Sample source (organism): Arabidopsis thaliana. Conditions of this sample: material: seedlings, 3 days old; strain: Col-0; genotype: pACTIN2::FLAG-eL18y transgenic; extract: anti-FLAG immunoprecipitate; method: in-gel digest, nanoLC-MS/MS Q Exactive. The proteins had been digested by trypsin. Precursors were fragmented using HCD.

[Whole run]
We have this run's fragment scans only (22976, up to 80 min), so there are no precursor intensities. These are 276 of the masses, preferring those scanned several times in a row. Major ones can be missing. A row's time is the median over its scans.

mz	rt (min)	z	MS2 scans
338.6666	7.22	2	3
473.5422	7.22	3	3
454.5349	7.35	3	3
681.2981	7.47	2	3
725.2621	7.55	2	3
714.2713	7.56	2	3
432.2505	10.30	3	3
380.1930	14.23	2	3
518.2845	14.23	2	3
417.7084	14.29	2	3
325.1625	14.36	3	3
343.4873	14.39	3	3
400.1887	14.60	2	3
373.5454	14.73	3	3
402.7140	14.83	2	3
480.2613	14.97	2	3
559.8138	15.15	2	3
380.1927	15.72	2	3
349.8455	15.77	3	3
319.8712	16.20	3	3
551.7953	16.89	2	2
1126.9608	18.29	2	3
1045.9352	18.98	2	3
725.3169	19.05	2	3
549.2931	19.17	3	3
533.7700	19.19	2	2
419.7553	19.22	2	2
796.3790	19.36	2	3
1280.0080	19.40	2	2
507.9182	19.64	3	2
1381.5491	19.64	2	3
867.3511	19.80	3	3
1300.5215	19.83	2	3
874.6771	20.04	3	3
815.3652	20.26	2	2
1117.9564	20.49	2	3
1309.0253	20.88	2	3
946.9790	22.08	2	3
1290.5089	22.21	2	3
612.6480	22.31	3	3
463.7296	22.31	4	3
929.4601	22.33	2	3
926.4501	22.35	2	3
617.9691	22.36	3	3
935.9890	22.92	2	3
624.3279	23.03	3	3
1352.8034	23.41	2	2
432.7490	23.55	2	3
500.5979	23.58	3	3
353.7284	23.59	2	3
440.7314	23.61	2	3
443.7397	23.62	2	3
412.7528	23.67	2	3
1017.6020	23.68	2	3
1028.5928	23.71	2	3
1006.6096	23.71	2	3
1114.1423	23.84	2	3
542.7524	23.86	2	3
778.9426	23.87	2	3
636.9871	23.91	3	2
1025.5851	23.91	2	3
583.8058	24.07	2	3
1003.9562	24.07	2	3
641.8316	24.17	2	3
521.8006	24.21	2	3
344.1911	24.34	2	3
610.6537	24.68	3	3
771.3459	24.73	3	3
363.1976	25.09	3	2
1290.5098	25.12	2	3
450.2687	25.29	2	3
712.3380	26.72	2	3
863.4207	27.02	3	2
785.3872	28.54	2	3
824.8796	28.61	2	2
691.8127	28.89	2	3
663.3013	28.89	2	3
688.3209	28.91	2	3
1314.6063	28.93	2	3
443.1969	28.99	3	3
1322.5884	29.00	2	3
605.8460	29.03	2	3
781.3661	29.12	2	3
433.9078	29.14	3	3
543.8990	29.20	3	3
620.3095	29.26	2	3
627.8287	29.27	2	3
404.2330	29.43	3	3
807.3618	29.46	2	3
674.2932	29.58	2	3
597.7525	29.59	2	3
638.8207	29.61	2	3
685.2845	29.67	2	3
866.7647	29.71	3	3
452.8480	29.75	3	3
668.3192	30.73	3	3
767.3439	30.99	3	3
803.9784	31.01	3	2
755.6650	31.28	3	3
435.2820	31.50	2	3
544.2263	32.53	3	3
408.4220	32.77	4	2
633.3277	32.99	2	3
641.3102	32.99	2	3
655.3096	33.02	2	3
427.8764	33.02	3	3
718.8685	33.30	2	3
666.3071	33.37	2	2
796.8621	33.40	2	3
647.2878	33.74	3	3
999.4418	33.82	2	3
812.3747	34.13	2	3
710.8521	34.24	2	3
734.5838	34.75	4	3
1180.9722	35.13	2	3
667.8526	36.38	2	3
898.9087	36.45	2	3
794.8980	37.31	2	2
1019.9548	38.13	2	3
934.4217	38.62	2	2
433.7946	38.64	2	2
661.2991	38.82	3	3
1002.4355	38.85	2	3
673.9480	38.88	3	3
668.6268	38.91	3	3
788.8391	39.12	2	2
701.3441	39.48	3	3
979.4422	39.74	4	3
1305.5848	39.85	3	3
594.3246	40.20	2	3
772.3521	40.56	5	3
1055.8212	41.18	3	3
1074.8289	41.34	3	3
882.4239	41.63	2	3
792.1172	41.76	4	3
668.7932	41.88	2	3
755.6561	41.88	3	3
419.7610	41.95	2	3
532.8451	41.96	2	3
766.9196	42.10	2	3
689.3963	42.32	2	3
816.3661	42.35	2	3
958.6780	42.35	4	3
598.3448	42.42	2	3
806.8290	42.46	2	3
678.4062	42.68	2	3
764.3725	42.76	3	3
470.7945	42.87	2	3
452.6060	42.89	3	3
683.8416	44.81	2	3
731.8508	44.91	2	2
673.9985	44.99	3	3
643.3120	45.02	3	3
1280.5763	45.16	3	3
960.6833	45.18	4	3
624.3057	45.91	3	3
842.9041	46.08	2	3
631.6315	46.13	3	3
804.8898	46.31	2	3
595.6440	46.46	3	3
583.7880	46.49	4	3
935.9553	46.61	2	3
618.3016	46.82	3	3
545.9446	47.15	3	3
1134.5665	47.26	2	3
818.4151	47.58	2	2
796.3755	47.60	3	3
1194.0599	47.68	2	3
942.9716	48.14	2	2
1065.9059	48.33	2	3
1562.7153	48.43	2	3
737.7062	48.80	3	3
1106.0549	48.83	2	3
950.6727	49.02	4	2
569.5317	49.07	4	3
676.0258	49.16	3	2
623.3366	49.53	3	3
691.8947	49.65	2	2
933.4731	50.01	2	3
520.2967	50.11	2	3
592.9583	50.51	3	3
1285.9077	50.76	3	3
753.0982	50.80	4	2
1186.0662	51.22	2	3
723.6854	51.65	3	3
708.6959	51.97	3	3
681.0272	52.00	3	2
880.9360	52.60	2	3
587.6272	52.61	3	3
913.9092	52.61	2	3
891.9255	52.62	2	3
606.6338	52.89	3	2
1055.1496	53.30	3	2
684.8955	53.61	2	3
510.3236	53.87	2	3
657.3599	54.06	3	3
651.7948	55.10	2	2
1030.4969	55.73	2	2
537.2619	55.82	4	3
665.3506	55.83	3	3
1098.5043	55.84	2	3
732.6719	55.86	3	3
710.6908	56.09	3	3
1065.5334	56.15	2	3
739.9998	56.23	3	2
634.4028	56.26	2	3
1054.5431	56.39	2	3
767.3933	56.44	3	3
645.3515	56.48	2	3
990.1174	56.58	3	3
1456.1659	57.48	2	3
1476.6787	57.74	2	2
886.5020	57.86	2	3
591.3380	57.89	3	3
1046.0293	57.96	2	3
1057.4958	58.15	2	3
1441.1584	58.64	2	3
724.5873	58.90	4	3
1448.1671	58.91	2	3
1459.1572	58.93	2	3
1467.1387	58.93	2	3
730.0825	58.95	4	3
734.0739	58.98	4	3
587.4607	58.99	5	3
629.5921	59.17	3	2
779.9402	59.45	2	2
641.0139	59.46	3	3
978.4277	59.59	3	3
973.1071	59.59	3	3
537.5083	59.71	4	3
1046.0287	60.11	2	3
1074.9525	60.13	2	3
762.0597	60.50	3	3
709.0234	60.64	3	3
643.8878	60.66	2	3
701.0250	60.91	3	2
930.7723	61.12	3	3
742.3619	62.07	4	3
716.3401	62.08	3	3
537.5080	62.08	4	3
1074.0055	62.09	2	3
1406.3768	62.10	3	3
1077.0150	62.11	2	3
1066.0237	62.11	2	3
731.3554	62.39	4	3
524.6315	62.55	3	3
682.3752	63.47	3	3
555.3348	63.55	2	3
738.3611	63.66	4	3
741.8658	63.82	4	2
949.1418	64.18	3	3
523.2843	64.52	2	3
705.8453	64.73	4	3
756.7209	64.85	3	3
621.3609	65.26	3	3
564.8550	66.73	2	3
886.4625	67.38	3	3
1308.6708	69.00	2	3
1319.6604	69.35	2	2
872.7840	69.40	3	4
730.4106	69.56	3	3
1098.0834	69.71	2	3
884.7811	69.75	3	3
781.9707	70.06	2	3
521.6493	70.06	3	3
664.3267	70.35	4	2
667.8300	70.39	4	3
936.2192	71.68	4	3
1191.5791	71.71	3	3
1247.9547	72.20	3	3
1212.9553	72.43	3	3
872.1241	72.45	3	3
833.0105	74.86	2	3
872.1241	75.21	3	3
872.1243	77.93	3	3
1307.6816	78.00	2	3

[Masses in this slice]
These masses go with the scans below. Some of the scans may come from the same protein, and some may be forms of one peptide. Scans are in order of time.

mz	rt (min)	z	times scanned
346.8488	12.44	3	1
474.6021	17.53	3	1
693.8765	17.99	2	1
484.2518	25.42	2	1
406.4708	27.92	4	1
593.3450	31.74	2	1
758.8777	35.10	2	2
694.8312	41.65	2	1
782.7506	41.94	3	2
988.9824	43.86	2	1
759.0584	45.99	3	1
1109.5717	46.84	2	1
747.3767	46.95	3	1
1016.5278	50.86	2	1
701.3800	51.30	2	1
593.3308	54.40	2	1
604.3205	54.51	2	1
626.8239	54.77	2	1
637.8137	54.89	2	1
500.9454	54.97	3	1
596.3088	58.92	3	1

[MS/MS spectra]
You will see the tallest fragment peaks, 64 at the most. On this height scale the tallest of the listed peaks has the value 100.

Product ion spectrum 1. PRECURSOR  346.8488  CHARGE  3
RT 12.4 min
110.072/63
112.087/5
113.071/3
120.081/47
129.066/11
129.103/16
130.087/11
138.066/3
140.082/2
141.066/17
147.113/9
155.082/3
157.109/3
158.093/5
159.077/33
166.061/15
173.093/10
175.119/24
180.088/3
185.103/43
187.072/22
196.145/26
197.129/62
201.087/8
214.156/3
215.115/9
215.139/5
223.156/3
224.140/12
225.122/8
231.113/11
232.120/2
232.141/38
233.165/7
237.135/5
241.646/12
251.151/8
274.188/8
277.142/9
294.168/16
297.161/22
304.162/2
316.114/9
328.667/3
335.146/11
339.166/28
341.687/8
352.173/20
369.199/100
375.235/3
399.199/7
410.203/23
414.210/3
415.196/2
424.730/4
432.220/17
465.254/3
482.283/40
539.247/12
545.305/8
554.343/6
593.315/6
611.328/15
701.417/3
ID: QLDAEIH[+57.0215]R (more likely than not)
From: Large ribosomal subunit protein uL18z (RPL5A, Q8LBI1) (or a close relative), if the peptide is right
Peak identities:
110.07 H immonium
112.09 R-NH3 immonium
157.11 y1-H2O
158.09 y1-NH3
159.08 internal-DA-CO
173.09 internal-AE-CO
175.12 y1
185.10 y2++
187.07 internal-DA
201.09 internal-AE
214.16 a2
224.14 b2-H2O
225.12 b2-NH3
241.65 y3++
297.16 y4-H2O++
304.16 y7+++
316.11 internal-DAE
339.17 b3-H2O
341.69 y5++
352.17 y2-NH3
369.20 y2
399.20 y6++
410.20 b4-H2O
465.25 y3-NH3
482.28 y3
539.25 b5-H2O
593.32 y4-H2O
611.33 y4

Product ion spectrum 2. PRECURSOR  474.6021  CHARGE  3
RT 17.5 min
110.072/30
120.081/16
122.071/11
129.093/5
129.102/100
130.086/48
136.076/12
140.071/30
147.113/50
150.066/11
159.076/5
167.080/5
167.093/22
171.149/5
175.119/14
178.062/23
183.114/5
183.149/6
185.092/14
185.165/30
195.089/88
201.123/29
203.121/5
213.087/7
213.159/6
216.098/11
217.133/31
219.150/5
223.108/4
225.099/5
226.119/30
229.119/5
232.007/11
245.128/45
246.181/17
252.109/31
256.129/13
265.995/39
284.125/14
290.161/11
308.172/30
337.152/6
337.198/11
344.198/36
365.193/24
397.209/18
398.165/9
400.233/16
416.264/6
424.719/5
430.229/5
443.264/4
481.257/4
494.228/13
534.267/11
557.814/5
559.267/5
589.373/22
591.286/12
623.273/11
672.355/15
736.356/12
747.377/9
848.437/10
ID: GHLPE[+57.0215]NKPFVVK (about even); GHLPENK[+57.0215]PFVVK (less likely)
From: Large ribosomal subunit protein uL15y (RPL27AB, Q9LR33) (or a close relative), if the peptide is right
Peak identities, taking the likeliest candidate:
110.07 H immonium
120.08 F immonium
129.10 y1-H2O
130.09 y1-NH3
147.11 y1
167.09 a2
195.09 b2
246.18 y2
290.16 b3-H2O
308.17 b3
344.20 internal-PFV
397.21 internal-LPE[+57.0215]
398.17 internal-PE[+57.0215]N
416.26 y7++
443.26 internal-PFVV
534.27 internal-HLPE[+57.0215]
557.81 y9++
589.37 y5
591.29 b5

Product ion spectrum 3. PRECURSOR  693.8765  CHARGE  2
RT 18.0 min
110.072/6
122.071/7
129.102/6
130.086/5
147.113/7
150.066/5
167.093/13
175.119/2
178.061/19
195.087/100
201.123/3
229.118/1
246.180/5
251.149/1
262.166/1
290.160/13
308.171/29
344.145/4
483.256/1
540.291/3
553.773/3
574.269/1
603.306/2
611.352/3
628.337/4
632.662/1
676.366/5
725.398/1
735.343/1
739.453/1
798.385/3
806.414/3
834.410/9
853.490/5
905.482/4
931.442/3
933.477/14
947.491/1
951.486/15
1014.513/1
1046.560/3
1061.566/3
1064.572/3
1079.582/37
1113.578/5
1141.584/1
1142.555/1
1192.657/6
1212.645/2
ID: not identified

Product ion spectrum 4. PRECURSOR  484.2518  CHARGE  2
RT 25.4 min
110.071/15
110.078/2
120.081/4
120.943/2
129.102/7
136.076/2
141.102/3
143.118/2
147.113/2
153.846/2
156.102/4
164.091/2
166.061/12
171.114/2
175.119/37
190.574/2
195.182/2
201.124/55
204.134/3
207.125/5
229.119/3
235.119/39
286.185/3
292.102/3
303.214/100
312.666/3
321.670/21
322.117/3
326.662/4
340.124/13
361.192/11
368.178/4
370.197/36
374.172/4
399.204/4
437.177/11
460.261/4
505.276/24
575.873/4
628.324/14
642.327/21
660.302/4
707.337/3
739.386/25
ID: DIPHSDKR (almost certain)
From: Large ribosomal subunit protein uL18z (RPL5A, Q8LBI1) (or a close relative)
Peak identities:
110.07 H immonium
175.12 y1
201.12 a2
207.13 internal-PH-CO
229.12 b2
235.12 internal-PH
286.19 y2-NH3
303.21 y2
312.67 y5-H2O++
321.67 y5++
322.12 internal-HSD-H2O
340.12 internal-HSD
361.19 y6-H2O++
370.20 y6++
437.18 internal-PHSD
505.28 y4
642.33 y5
739.39 y6

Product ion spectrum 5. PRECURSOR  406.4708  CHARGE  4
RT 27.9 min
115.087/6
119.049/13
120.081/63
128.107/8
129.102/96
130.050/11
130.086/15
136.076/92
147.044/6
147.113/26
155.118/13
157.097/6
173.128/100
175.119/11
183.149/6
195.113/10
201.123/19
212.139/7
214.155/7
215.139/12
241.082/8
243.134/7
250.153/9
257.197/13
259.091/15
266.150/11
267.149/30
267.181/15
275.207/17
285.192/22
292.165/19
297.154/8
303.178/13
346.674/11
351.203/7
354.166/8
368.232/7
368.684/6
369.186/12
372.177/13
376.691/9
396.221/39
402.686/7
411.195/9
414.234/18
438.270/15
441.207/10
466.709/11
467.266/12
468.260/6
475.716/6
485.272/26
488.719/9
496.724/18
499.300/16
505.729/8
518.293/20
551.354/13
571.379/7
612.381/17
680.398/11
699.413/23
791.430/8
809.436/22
ID: KGVEAESIEELYKK (almost certain)
From: Large ribosomal subunit protein uL18z (RPL5A, Q8LBI1)
Peak identities:
129.10 y1-H2O
130.09 y1-NH3
136.08 Y immonium
147.11 y1
257.20 a3
267.18 b3-H2O
275.21 y2
285.19 b3
354.17 internal-IEE-H2O
372.18 internal-IEE
396.22 b4-H2O
414.23 b4
438.27 y3
467.27 b5-H2O
485.27 b5
551.35 y4
680.40 y5
791.43 y6-H2O
809.44 y6

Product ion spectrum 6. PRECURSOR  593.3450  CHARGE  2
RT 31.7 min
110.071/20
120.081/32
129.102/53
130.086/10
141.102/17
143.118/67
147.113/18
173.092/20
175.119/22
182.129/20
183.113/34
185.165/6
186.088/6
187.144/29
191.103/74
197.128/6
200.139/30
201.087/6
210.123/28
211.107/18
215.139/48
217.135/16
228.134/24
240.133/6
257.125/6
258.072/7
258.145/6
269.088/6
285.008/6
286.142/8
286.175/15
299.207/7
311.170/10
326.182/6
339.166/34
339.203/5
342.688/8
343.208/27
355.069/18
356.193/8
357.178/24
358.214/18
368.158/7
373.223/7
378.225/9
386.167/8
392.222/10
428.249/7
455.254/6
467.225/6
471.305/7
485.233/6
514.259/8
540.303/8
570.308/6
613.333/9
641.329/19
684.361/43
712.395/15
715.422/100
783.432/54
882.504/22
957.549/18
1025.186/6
ID: [+57.0215]-IKEAGGAVVLTA (about even); IK[+57.0215]EAGGAVVLTA (less likely)
From: Large ribosomal subunit protein uL15y (RPL27AB, Q9LR33) (or a close relative), if the peptide is right
Peak identities, taking the likeliest candidate:
143.12 a1
173.09 y2-H2O
186.09 internal-AGG
191.10 y2
228.13 internal-GAV
257.13 internal-AGGA
286.18 y3-H2O
299.21 b2
342.69 b7++
392.22 b8++
428.25 b3
540.30 b11-NH3++
613.33 b6
684.36 b7
783.43 b8
882.50 b9

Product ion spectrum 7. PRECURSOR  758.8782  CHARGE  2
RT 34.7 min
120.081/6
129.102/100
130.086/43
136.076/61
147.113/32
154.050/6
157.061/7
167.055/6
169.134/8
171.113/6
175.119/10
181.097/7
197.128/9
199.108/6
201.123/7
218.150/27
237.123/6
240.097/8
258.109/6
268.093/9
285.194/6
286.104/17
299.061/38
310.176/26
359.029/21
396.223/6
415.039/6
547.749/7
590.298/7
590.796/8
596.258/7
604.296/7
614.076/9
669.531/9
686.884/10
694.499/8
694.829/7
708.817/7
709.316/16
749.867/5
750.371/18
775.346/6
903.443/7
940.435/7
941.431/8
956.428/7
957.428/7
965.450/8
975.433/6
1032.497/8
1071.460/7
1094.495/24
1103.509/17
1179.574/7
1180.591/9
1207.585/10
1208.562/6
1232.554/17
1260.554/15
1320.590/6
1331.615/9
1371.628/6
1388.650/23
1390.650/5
ID: KGVEAESIEELYK, carrying a sodium ion in place of a proton (+21.982 Da) at an undetermined site (highly likely)
From: Large ribosomal subunit protein uL18z (RPL5A, Q8LBI1)
Peak identities:
129.10 y1-H2O
130.09 y1-NH3
136.08 Y immonium
147.11 y1
201.12 internal-SI
285.19 b3
310.18 y2
396.22 b4-H2O
547.75 b10++
604.30 b11++
694.83 y12++
749.87 prec-H2O++
750.37 prec-NH3++
903.44 y7
965.45 b9
1032.50 y8
1094.50 b10
1103.51 y9
1207.59 b11
1232.55 y10
1331.62 y11
1371.63 y12-NH3
1388.65 y12

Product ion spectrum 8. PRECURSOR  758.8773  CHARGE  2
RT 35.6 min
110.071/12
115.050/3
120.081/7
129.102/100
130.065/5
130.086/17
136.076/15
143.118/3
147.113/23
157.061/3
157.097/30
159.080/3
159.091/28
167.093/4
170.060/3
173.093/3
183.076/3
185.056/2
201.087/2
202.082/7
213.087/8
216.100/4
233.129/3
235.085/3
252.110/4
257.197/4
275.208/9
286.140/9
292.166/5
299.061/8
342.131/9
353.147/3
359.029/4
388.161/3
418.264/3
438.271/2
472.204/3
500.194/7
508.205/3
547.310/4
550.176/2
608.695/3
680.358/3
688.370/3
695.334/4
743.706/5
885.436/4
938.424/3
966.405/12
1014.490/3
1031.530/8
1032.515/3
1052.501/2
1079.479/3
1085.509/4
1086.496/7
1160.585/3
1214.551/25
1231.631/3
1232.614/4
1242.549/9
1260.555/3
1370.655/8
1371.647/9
Against scan 5, this peptide measures about 106.11 Da lighter. The peaks in common include scan 5's y1, y2 and y3.
ID: GVEAESIEELYKK + a sodium ion in place of a proton (+21.982 Da) (site open) (highly likely)
From: Large ribosomal subunit protein uL18z (RPL5A, Q8LBI1)
Peak identities:
129.10 a2
130.09 y1-NH3
136.08 Y immonium
147.11 y1
157.10 b2
173.09 internal-EA-CO
183.08 internal-EA-H2O
201.09 internal-EA
257.20 y2-H2O
275.21 y2
286.14 b3
292.17 internal-YK
438.27 y3
508.21 b5
966.41 b9
1079.48 b10
1160.59 y9
1214.55 a11
1231.63 y10
1242.55 b11
1370.66 b12
1371.65 b12 isotope

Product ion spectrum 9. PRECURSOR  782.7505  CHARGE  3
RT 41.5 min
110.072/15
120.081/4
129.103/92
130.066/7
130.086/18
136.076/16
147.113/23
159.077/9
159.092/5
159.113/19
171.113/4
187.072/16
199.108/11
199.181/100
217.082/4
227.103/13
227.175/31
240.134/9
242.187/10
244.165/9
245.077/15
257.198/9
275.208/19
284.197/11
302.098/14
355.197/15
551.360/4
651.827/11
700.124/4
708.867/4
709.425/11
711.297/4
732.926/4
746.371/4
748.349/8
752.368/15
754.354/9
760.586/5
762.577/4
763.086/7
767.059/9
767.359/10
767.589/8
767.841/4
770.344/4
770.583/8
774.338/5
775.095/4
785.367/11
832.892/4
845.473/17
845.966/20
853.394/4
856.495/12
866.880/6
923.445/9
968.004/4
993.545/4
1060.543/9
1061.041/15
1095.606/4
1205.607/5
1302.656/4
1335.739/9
ID: LLGEDEPEKLQTHFSAYIKK (almost certain)
From: Large ribosomal subunit protein uL18z (RPL5A, Q8LBI1) (or a close relative)
Peak identities:
110.07 H immonium
120.08 F immonium
129.10 y1-H2O
130.09 y1-NH3
136.08 Y immonium
147.11 y1
199.18 a2
227.18 b2
257.20 y2-H2O
275.21 y2
284.20 b3
302.10 internal-GED
355.20 internal-PEK
551.36 y4
709.43 y6
754.35 b7
845.47 y14++
856.50 y7
993.55 y8
1060.54 y18++
1061.04 y18++ isotope
1335.74 y11

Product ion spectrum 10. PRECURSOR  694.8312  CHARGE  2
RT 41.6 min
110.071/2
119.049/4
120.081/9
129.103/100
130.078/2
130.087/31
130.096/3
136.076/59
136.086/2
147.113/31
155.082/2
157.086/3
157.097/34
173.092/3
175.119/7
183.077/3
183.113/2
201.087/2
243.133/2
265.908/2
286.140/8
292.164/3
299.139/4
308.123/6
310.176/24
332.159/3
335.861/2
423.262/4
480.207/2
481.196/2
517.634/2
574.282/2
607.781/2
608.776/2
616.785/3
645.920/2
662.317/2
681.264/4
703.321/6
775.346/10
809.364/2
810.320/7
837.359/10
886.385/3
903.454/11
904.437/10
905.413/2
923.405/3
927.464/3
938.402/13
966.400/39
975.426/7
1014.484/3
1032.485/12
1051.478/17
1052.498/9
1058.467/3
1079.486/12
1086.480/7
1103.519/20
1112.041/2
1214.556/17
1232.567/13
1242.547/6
Relative to scan 8, this peptide measures about 128.09 Da lighter. Shared peaks include that scan's b2, b3, b9, b10, b11 and y1. Moved by the same mass: scan 8's y3 to 310.18 (y2 here), y9 to 1032.49 (y8 here), y10 to 1103.52 (y9 here).
ID: GVEAESIEELYK, carrying a sodium ion in place of a proton (+21.982 Da) at an undetermined site (highly likely)
From: Large ribosomal subunit protein uL18z (RPL5A, Q8LBI1)
Peak identities:
129.10 a2
130.09 y1-NH3
136.08 Y immonium
147.11 y1
157.10 b2
173.09 internal-EA-CO
183.08 internal-EA-H2O
201.09 internal-EA
243.13 internal-IE
286.14 b3
292.16 y2-H2O
310.18 y2
423.26 y3
574.28 y4
607.78 y10-H2O++
616.79 y10++
703.32 y5
938.40 a9
966.40 b9
1014.48 y8-H2O
1032.49 y8
1079.49 b10
1103.52 y9
1214.56 y10-H2O
1232.57 y10
1242.55 b11

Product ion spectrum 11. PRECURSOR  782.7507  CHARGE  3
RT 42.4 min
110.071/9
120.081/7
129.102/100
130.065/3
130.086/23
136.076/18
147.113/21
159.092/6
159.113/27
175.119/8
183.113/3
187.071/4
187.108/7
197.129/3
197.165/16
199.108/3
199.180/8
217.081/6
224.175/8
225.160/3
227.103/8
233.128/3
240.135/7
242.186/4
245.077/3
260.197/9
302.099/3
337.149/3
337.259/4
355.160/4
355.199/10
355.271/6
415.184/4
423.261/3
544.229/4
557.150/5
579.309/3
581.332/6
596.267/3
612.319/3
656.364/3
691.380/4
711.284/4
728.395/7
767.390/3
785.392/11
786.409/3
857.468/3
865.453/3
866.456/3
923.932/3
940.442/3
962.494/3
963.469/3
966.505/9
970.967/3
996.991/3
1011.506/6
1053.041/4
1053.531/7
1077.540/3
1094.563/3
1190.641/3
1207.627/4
ID: KLLGEDEPEKLQTHFSAYIK (almost certain)
From: Large ribosomal subunit protein uL18z (RPL5A, Q8LBI1) (or a close relative)
Peak identities:
110.07 H immonium
120.08 F immonium
129.10 y1-H2O
130.09 y1-NH3
136.08 Y immonium
147.11 y1
224.18 b2-H2O
225.16 b2-NH3
242.19 b2
260.20 y2
302.10 internal-GED
337.26 b3-H2O
355.20 internal-PEK
355.27 b3
415.18 internal-LGED
423.26 y3
581.33 y5
656.36 b6
728.40 y6
767.39 b7-H2O
865.45 y7
962.49 b17++
966.51 y8
1011.51 b9
1053.04 y18++
1077.54 y9-NH3
1094.56 y9

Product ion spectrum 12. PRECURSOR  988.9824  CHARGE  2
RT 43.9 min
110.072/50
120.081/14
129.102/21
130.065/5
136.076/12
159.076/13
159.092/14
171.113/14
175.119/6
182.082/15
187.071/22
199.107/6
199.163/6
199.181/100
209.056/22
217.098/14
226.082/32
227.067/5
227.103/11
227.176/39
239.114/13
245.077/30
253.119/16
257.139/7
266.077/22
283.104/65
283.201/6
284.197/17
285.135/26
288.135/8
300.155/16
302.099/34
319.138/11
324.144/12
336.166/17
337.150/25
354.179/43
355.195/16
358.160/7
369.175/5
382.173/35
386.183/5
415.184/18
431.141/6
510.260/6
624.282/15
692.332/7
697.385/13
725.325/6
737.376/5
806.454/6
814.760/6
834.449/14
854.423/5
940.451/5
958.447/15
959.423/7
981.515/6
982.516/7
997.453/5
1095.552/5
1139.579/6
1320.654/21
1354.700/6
Relative to scan 9, this peptide measures about 369.28 Da lighter. The peaks in common include that scan's b2 and b3. Shifted by that mass: scan 9's y4 to 182.08 (y1 here).
ID: LLGEDEPEKLQTHFSAY (more likely than not)
From: Large ribosomal subunit protein uL18z (RPL5A, Q8LBI1) (or a close relative), if the peptide is right
Peak identities:
110.07 H immonium
120.08 F immonium
136.08 Y immonium
182.08 y1
199.18 a2
227.18 b2
253.12 y2
284.20 b3
300.16 internal-LGE
302.10 internal-GED
355.20 internal-PEK
386.18 internal-THF
415.18 internal-LGED
431.14 internal-GEDE
510.26 b5-H2O
624.28 y5
697.39 internal-PEKLQT
725.33 y6
854.42 b15-NH3++
1320.65 y11

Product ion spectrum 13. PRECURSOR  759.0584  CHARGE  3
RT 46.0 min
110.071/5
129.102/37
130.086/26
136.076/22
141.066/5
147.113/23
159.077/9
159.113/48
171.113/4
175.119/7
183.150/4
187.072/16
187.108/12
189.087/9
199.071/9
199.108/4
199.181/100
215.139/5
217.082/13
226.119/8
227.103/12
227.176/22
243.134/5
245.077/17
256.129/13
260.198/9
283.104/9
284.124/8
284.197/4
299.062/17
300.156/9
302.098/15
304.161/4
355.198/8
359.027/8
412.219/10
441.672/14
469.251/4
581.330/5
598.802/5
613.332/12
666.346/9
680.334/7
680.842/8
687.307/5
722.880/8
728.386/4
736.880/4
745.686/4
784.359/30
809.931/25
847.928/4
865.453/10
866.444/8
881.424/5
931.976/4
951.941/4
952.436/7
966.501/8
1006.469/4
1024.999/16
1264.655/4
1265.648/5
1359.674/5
ID: LLGEDEPE[+57.0215]KLQTHFSAYIK (less likely); LLGEDEPEK[+57.0215]LQTHFSAYIK (less likely)
From: Large ribosomal subunit protein uL18z (RPL5A, Q8LBI1) (or a close relative), if the peptide is right
Peak identities, taking the likeliest candidate:
110.07 H immonium
129.10 y1-H2O
130.09 y1-NH3
136.08 Y immonium
147.11 y1
199.18 a2
227.18 b2
260.20 y2
284.20 b3
300.16 internal-LGE
302.10 internal-GED
412.22 internal-PE[+57.0215]K
581.33 y5
728.39 y6
809.93 y13++
847.93 b14++
865.45 y7
931.98 y15++
966.50 y8
1025.00 y17++

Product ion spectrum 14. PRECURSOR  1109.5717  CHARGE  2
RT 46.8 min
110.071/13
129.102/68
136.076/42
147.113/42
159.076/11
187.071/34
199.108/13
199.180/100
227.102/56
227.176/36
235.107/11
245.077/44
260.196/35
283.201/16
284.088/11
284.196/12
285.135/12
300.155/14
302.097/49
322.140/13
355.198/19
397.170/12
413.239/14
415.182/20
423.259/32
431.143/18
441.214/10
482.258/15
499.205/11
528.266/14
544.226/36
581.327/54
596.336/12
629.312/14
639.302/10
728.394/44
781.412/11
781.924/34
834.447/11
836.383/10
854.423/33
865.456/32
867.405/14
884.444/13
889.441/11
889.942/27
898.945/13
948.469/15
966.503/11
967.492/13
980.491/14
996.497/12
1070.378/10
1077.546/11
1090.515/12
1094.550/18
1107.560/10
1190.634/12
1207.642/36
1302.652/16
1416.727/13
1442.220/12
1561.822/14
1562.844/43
Relative to scan 9, this peptide measures about 128.10 Da lighter. Shared peaks include that scan's b2, b3 and y1. Shifted by that mass: that scan's y4 to 423.26 (y3 here), y6 to 581.33 (y5 here), y7 to 728.39 (y6 here), y8 to 865.46 (y7 here), y11 to 1207.64 (y10 here).
ID: LLGEDEPEKLQTHFSAYIK (almost certain)
From: Large ribosomal subunit protein uL18z (RPL5A, Q8LBI1) (or a close relative)
Peak identities:
110.07 H immonium
129.10 y1-H2O
136.08 Y immonium
147.11 y1
159.08 internal-SA
187.07 internal-GE
199.11 internal-EP-CO
199.18 a2
227.10 internal-EP
227.18 b2
235.11 internal-FS
245.08 internal-ED
260.20 y2
284.09 internal-GED-H2O
284.20 b3
285.14 internal-HF
300.16 internal-LGE
302.10 internal-GED
322.14 internal-SAY
355.20 internal-PEK
413.24 b4
415.18 internal-LGED
423.26 y3
431.14 internal-GEDE
528.27 b5
581.33 y5
596.34 internal-PEKLQ
639.30 b6-H2O
728.39 y6
781.41 y13++
854.42 b15-NH3++
865.46 y7
889.44 b16-H2O++
889.94 b16-NH3++
966.50 y8
996.50 y17++
1077.55 y9-NH3
1094.55 y9
1107.56 b10-NH3
1190.63 y10-NH3
1207.64 y10
1561.82 y13

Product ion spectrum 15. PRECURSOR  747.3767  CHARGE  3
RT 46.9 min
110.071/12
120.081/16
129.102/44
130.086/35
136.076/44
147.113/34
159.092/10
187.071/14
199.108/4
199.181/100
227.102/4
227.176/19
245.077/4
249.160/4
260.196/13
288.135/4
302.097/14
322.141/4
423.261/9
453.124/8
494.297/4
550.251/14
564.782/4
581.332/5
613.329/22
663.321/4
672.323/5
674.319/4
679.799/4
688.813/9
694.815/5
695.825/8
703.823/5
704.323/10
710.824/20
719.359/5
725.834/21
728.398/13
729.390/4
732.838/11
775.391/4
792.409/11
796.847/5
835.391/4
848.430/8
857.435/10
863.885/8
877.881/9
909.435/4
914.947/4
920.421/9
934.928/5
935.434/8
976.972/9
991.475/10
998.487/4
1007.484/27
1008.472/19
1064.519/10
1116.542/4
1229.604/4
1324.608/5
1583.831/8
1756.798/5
ID: unknown

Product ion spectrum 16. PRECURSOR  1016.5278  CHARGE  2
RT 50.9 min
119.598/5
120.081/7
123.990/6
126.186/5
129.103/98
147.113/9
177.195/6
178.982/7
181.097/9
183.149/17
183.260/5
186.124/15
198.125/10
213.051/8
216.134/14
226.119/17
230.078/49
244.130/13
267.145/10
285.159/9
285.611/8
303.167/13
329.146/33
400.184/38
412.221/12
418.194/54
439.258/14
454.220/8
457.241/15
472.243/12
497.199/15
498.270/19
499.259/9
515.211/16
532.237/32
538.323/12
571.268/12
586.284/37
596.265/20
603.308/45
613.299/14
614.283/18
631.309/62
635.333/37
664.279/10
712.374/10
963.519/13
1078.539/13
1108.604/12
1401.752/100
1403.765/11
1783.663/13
ID: SSKDNVPLIDVTQHGFFK (almost certain)
From: Large ribosomal subunit protein uL15y (RPL27AB, Q9LR33)
Peak identities:
120.08 F immonium
129.10 y1-H2O
147.11 y1
198.13 internal-SK-H2O
216.13 internal-SK
230.08 internal-DN
244.13 internal-KD
285.16 b3-H2O
303.17 b3
329.15 internal-DNV
400.18 b4-H2O
418.19 b4
439.26 internal-PLID
457.24 internal-KDNV
498.27 y4
515.21 b5-NH3
532.24 b5
538.32 internal-PLIDV
603.31 a6
613.30 b6-H2O
614.28 b6-NH3
631.31 b6
635.33 y5
963.52 y8
1078.54 y9
1401.75 y12

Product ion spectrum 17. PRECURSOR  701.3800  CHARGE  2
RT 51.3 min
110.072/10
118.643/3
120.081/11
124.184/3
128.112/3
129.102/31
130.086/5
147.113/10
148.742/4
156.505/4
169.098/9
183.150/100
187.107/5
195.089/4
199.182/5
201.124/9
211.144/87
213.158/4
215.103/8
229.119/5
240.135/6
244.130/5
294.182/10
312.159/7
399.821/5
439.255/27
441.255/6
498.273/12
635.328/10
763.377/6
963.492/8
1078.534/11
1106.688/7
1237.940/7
Against scan 16, the neutral mass is about 630.30 Da lighter. Recurring here: scan 16's y1, y4, y5 and y9.
ID: PLIDVTQHGFFK (almost certain)
From: Large ribosomal subunit protein uL15y (RPL27AB, Q9LR33) (or a close relative)
Peak identities:
110.07 H immonium
120.08 F immonium
129.10 y1-H2O
130.09 y1-NH3
147.11 y1
183.15 a2
187.11 internal-DV-CO
195.09 internal-HG
201.12 internal-VT
211.14 b2
215.10 internal-DV
229.12 internal-ID
294.18 y2
439.26 b4
441.26 y3
498.27 y4
635.33 y5
963.49 y8
1078.53 y9

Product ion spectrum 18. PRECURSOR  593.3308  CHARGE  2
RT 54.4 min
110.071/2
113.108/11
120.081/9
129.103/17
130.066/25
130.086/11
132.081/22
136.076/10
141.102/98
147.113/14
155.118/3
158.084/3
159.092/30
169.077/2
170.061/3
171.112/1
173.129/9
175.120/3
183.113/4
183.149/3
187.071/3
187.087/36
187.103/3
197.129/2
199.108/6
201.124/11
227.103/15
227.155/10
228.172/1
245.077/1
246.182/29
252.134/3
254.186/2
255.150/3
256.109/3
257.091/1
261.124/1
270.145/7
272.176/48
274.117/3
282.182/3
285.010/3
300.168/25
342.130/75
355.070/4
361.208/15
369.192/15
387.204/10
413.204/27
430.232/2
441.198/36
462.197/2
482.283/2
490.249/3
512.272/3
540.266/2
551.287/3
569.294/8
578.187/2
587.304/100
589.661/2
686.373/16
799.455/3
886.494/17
ID: LWSLVPEDVK (almost certain)
From: Large ribosomal subunit protein uL15y (RPL27AB, Q9LR33) (or a close relative)
Peak identities:
129.10 y1-H2O
130.09 y1-NH3
147.11 y1
159.09 W immonium
173.13 internal-SL-CO
183.11 internal-SL-H2O
197.13 internal-VP
199.11 internal-PE-CO
201.12 internal-SL
227.10 internal-PE
228.17 y2-H2O
245.08 internal-ED
246.18 y2
256.11 internal-WS-H2O
272.18 a2
274.12 internal-WS
300.17 b2
342.13 internal-PED
361.21 y3
369.19 b3-H2O
387.20 b3
441.20 internal-VPED
482.28 b4-H2O
490.25 y4
569.29 y5-H2O
587.30 y5
686.37 y6
799.46 y7
886.49 y8

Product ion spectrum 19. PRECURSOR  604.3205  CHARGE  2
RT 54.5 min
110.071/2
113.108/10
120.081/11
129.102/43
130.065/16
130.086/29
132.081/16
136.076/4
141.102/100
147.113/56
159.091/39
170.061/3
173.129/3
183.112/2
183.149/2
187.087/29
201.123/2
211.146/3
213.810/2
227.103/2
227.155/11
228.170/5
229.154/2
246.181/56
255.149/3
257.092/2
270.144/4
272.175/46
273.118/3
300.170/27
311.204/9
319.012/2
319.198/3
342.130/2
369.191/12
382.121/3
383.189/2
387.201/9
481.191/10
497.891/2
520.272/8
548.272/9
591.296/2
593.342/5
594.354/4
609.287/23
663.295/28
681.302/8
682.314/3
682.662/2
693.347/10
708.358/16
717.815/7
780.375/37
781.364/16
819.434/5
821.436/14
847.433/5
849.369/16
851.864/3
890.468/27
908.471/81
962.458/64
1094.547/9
Against scan 18, the neutral mass is about 21.98 Da heavier. Recurring here: scan 18's b2, b3, y1 and y2. Shifted by that mass: that scan's y3 to 383.19, y5 to 609.29, y6 to 708.36, y7 to 821.44, y8 to 908.47.
ID: LWSLVPEDVK plus a sodium ion in place of a proton (+21.982 Da), site not determined (highly likely)
From: Large ribosomal subunit protein uL15y (RPL27AB, Q9LR33) (or a close relative)
Peak identities:
129.10 y1-H2O
130.09 y1-NH3
147.11 y1
159.09 W immonium
173.13 internal-SL-CO
183.11 internal-SL-H2O
201.12 internal-SL
227.10 internal-PE
228.17 y2-H2O
229.15 y2-NH3
246.18 y2
272.18 a2
300.17 b2
369.19 b3-H2O
383.19 y3
387.20 b3
609.29 y5
708.36 y6
821.44 y7
908.47 y8
962.46 b8
1094.55 y9

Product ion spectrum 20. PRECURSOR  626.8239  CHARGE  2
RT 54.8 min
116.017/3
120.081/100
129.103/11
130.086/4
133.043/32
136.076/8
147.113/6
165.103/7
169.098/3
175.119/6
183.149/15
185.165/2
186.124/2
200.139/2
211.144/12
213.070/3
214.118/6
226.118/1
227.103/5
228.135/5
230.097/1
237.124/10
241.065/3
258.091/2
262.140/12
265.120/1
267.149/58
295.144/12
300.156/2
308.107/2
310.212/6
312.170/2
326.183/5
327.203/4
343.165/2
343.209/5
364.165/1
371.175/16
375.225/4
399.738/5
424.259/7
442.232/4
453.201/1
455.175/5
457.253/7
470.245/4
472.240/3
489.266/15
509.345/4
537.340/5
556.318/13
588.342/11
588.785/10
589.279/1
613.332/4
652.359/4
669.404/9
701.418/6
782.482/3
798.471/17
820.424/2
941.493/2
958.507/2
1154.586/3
ID: FFC[+57.0215]PIVNLDK (almost certain)
From: Large ribosomal subunit protein uL15y (RPL27AB, Q9LR33) (or a close relative)
Peak identities:
120.08 F immonium
129.10 y1-H2O
130.09 y1-NH3
133.04 C(cam) immonium
147.11 y1
183.15 internal-PI-CO
186.12 internal-VN-CO
200.14 internal-NL-CO
211.14 internal-PI
214.12 internal-VN
228.14 internal-NL
230.10 internal-C[+57.0215]P-CO
258.09 internal-C[+57.0215]P
262.14 y2
267.15 a2
295.14 b2
308.11 internal-FC[+57.0215]
310.21 internal-PIV
327.20 internal-IVN
343.17 internal-NLD
371.18 internal-C[+57.0215]PI
375.23 y3
399.74 y7++
424.26 internal-PIVN
442.23 internal-VNLD
455.18 b3
470.25 internal-C[+57.0215]PIV
472.24 y4-NH3
489.27 y4
537.34 internal-PIVNL
588.34 y5
701.42 y6
798.47 y7
958.51 y8

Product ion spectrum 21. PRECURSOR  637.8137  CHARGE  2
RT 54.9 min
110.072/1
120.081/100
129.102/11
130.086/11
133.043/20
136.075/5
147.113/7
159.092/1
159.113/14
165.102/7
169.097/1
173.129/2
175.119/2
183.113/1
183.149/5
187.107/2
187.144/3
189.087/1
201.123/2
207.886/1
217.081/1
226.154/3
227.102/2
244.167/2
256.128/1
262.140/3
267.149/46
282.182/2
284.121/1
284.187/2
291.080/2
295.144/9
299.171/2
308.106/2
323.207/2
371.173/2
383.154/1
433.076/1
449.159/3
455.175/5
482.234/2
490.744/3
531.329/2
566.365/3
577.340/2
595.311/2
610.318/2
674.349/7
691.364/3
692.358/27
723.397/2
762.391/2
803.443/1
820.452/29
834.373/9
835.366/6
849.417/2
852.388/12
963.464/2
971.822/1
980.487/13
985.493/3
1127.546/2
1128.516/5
Against scan 20, the neutral mass is about 21.98 Da heavier. Shared peaks include that scan's b2, b3 and y1. Moved by the same mass: scan 20's y2 to 284.12, y5 to 610.32, y6 to 723.40, y7 to 820.45, y8 to 980.49.
ID: FFC[+57.0215]PIVNLDK + a sodium ion in place of a proton (+21.982 Da) (site open) (highly likely)
From: Large ribosomal subunit protein uL15y (RPL27AB, Q9LR33) (or a close relative)
Peak identities:
120.08 F immonium
129.10 y1-H2O
130.09 y1-NH3
133.04 C(cam) immonium
147.11 y1
267.15 a2
284.12 y2
295.14 b2
308.11 internal-FC[+57.0215]
371.17 internal-C[+57.0215]PI
455.18 b3
482.23 y8-NH3++
490.74 y8++
610.32 y5
674.35 internal-PIVNLD[+21.9819]
723.40 y6
820.45 y7
963.46 y8-NH3
980.49 y8
1127.55 y9
1128.52 b9

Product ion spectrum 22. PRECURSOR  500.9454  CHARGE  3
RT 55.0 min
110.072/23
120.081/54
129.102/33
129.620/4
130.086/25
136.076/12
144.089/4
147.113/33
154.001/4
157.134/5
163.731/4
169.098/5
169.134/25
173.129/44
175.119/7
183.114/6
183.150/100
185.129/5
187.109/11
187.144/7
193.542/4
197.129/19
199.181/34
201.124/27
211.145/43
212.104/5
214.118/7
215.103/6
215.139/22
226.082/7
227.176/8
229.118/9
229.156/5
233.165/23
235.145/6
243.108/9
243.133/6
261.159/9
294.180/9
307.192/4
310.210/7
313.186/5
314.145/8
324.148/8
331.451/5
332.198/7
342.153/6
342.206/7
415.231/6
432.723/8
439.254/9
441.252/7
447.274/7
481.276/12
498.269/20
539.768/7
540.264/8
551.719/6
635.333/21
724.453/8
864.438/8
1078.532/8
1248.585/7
Relative to scan 17, the neutral mass is about 99.07 Da heavier. The peaks in common include scan 17's y1, y2, y3, y4, y5 and y9. Moved by the same mass: scan 17's b2 to 310.21 (b3 here).
ID: VPLIDVTQHGFFK (almost certain)
From: Large ribosomal subunit protein uL15y (RPL27AB, Q9LR33) (or a close relative)
Peak identities:
110.07 H immonium
120.08 F immonium
129.10 y1-H2O
130.09 y1-NH3
147.11 y1
169.13 a2
197.13 b2
294.18 y2
310.21 b3
342.21 internal-LID
432.72 y7++
439.25 internal-PLID
441.25 y3
498.27 y4
539.77 y9++
635.33 y5
864.44 y7
1078.53 y9

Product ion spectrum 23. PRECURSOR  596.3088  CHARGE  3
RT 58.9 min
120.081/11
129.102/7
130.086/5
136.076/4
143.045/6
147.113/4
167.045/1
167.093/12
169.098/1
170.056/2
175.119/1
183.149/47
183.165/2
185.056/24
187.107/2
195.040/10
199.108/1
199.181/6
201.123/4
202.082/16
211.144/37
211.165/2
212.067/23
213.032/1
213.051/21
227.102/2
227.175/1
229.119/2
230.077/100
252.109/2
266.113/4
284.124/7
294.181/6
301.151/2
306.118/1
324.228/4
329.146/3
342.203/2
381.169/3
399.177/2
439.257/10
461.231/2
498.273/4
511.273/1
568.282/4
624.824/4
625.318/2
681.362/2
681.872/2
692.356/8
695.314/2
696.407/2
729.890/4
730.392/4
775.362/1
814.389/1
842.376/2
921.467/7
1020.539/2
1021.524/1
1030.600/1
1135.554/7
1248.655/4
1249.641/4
Relative to scan 22, this peptide measures about 286.09 Da heavier. Shared peaks include that scan's y1, y2 and y4.
ID: DNVPLIDVTQH[+57.0215]GFFK (more likely than not)
From: Large ribosomal subunit protein uL15y (RPL27AB, Q9LR33) (or a close relative), if the peptide is right
Peak identities:
120.08 F immonium
129.10 y1-H2O
130.09 y1-NH3
147.11 y1
183.15 internal-PL-CO
199.18 internal-LI-CO
201.12 internal-VT
202.08 a2
211.14 internal-PL
212.07 b2-H2O
213.05 b2-NH3
227.18 internal-LI
229.12 internal-ID
230.08 b2
252.11 internal-H[+57.0215]G
294.18 y2
301.15 a3
324.23 internal-PLI
329.15 b3
342.20 internal-LID
399.18 internal-H[+57.0215]GF
439.26 internal-PLID
461.23 y7++
498.27 y4
568.28 y9++
624.82 y10++
681.36 y11++
692.36 y5
729.89 y12++
730.39 y12++ isotope
921.47 y7
1020.54 y8
1135.55 y9
1248.66 y10

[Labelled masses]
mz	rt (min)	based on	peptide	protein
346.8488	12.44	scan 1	QLDAEIH[+57.0215]R (uncertain)	RPL5A (or a close relative), if the peptide is right
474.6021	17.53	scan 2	GHLPE[+57.0215]NKPFVVK (uncertain)	RPL27AB (or a close relative), if the peptide is right
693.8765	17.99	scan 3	no label	-
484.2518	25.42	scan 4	DIPHSDKR	RPL5A (or a close relative)
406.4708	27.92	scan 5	KGVEAESIEELYKK	RPL5A
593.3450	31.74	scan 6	[+57.0215]-IKEAGGAVVLTA (uncertain)	RPL27AB (or a close relative), if the peptide is right
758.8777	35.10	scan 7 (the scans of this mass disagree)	KGVEAESIEELYK with a sodium ion in place of a proton (+21.982 Da); the site is not settled	RPL5A
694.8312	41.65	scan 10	GVEAESIEELYK with a sodium ion in place of a proton (+21.982 Da) (unlocalised)	RPL5A
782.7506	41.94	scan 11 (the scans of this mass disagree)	KLLGEDEPEKLQTHFSAYIK	RPL5A (or a close relative)
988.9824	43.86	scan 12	LLGEDEPEKLQTHFSAY (uncertain)	RPL5A (or a close relative), if the peptide is right
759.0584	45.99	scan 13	LLGEDEPE[+57.0215]KLQTHFSAYIK (only a guess)	RPL5A (or a close relative), if the peptide is right
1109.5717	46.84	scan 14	LLGEDEPEKLQTHFSAYIK	RPL5A (or a close relative)
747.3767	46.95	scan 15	no label	-
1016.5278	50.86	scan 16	SSKDNVPLIDVTQHGFFK	RPL27AB
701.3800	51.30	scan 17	PLIDVTQHGFFK	RPL27AB (or a close relative)
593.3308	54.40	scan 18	LWSLVPEDVK	RPL27AB (or a close relative)
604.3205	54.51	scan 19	LWSLVPEDVK, carrying a sodium ion in place of a proton (+21.982 Da) at an undetermined site	RPL27AB (or a close relative)
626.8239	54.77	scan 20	FFC[+57.0215]PIVNLDK	RPL27AB (or a close relative)
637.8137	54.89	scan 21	FFC[+57.0215]PIVNLDK with a sodium ion in place of a proton (+21.982 Da) (unlocalised)	RPL27AB (or a close relative)
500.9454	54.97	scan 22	VPLIDVTQHGFFK	RPL27AB (or a close relative)
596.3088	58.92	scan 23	DNVPLIDVTQH[+57.0215]GFFK (uncertain)	RPL27AB (or a close relative), if the peptide is right

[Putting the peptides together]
- Scans 4, 5, 7, 8, 9, 10, 11 and 14: 8 peptides of Large ribosomal subunit protein uL18z (RPL5A, Q8LBI1). These scans cover residues 171-178 and 208-241 of its 301 residues. 4 of the peptides could also come from a close relative. Scans 1, 12 and 13 may belong here too.
- Scans 16, 17, 18, 19, 20, 21 and 22: 5 peptides of Large ribosomal subunit protein uL15y (RPL27AB, Q9LR33). These scans cover residues 68-87 and 90-107 of its 146 residues. 4 of the peptides could also come from a close relative. Scans 2, 6 and 23 may belong here too.